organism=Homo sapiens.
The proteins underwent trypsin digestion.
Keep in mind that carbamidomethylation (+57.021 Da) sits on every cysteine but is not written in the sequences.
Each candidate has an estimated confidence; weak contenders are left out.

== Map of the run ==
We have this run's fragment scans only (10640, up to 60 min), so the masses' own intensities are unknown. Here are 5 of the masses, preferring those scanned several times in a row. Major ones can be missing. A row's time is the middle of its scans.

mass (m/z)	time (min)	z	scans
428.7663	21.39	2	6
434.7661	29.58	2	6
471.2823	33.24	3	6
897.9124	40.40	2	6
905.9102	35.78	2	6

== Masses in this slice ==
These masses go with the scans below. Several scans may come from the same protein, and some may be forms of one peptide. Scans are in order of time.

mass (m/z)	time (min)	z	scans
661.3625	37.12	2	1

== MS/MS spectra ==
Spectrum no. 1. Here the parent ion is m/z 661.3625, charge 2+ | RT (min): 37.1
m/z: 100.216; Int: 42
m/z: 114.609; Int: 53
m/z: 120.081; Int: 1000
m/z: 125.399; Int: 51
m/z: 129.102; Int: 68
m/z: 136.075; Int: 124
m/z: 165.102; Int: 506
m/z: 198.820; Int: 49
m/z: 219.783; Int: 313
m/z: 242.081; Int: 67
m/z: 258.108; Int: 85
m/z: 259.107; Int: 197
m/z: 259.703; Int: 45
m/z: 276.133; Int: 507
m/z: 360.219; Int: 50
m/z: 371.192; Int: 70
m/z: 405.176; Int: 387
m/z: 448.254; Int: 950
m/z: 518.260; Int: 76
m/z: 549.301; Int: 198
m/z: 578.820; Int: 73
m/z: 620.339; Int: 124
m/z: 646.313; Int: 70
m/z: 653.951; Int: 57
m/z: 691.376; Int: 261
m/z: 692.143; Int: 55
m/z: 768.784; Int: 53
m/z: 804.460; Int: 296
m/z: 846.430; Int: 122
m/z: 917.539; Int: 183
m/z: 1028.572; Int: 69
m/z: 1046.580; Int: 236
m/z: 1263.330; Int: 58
Peak identities:
276.133,b2
405.176,b3
804.460,y7
691.376,y6
1046.580,y9
259.107,b2-NH3
917.539,y8
518.260,b4
1028.572,y9-H2O
Suggested sequence: KM[Oxidation]ELLMNSVKI
Assignment confidence: good
Alternative assignments: none close

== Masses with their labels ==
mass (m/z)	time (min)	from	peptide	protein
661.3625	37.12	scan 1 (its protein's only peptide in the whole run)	KM[Oxidation]ELLMNSVKI	DTWD2 (rests on one peptide)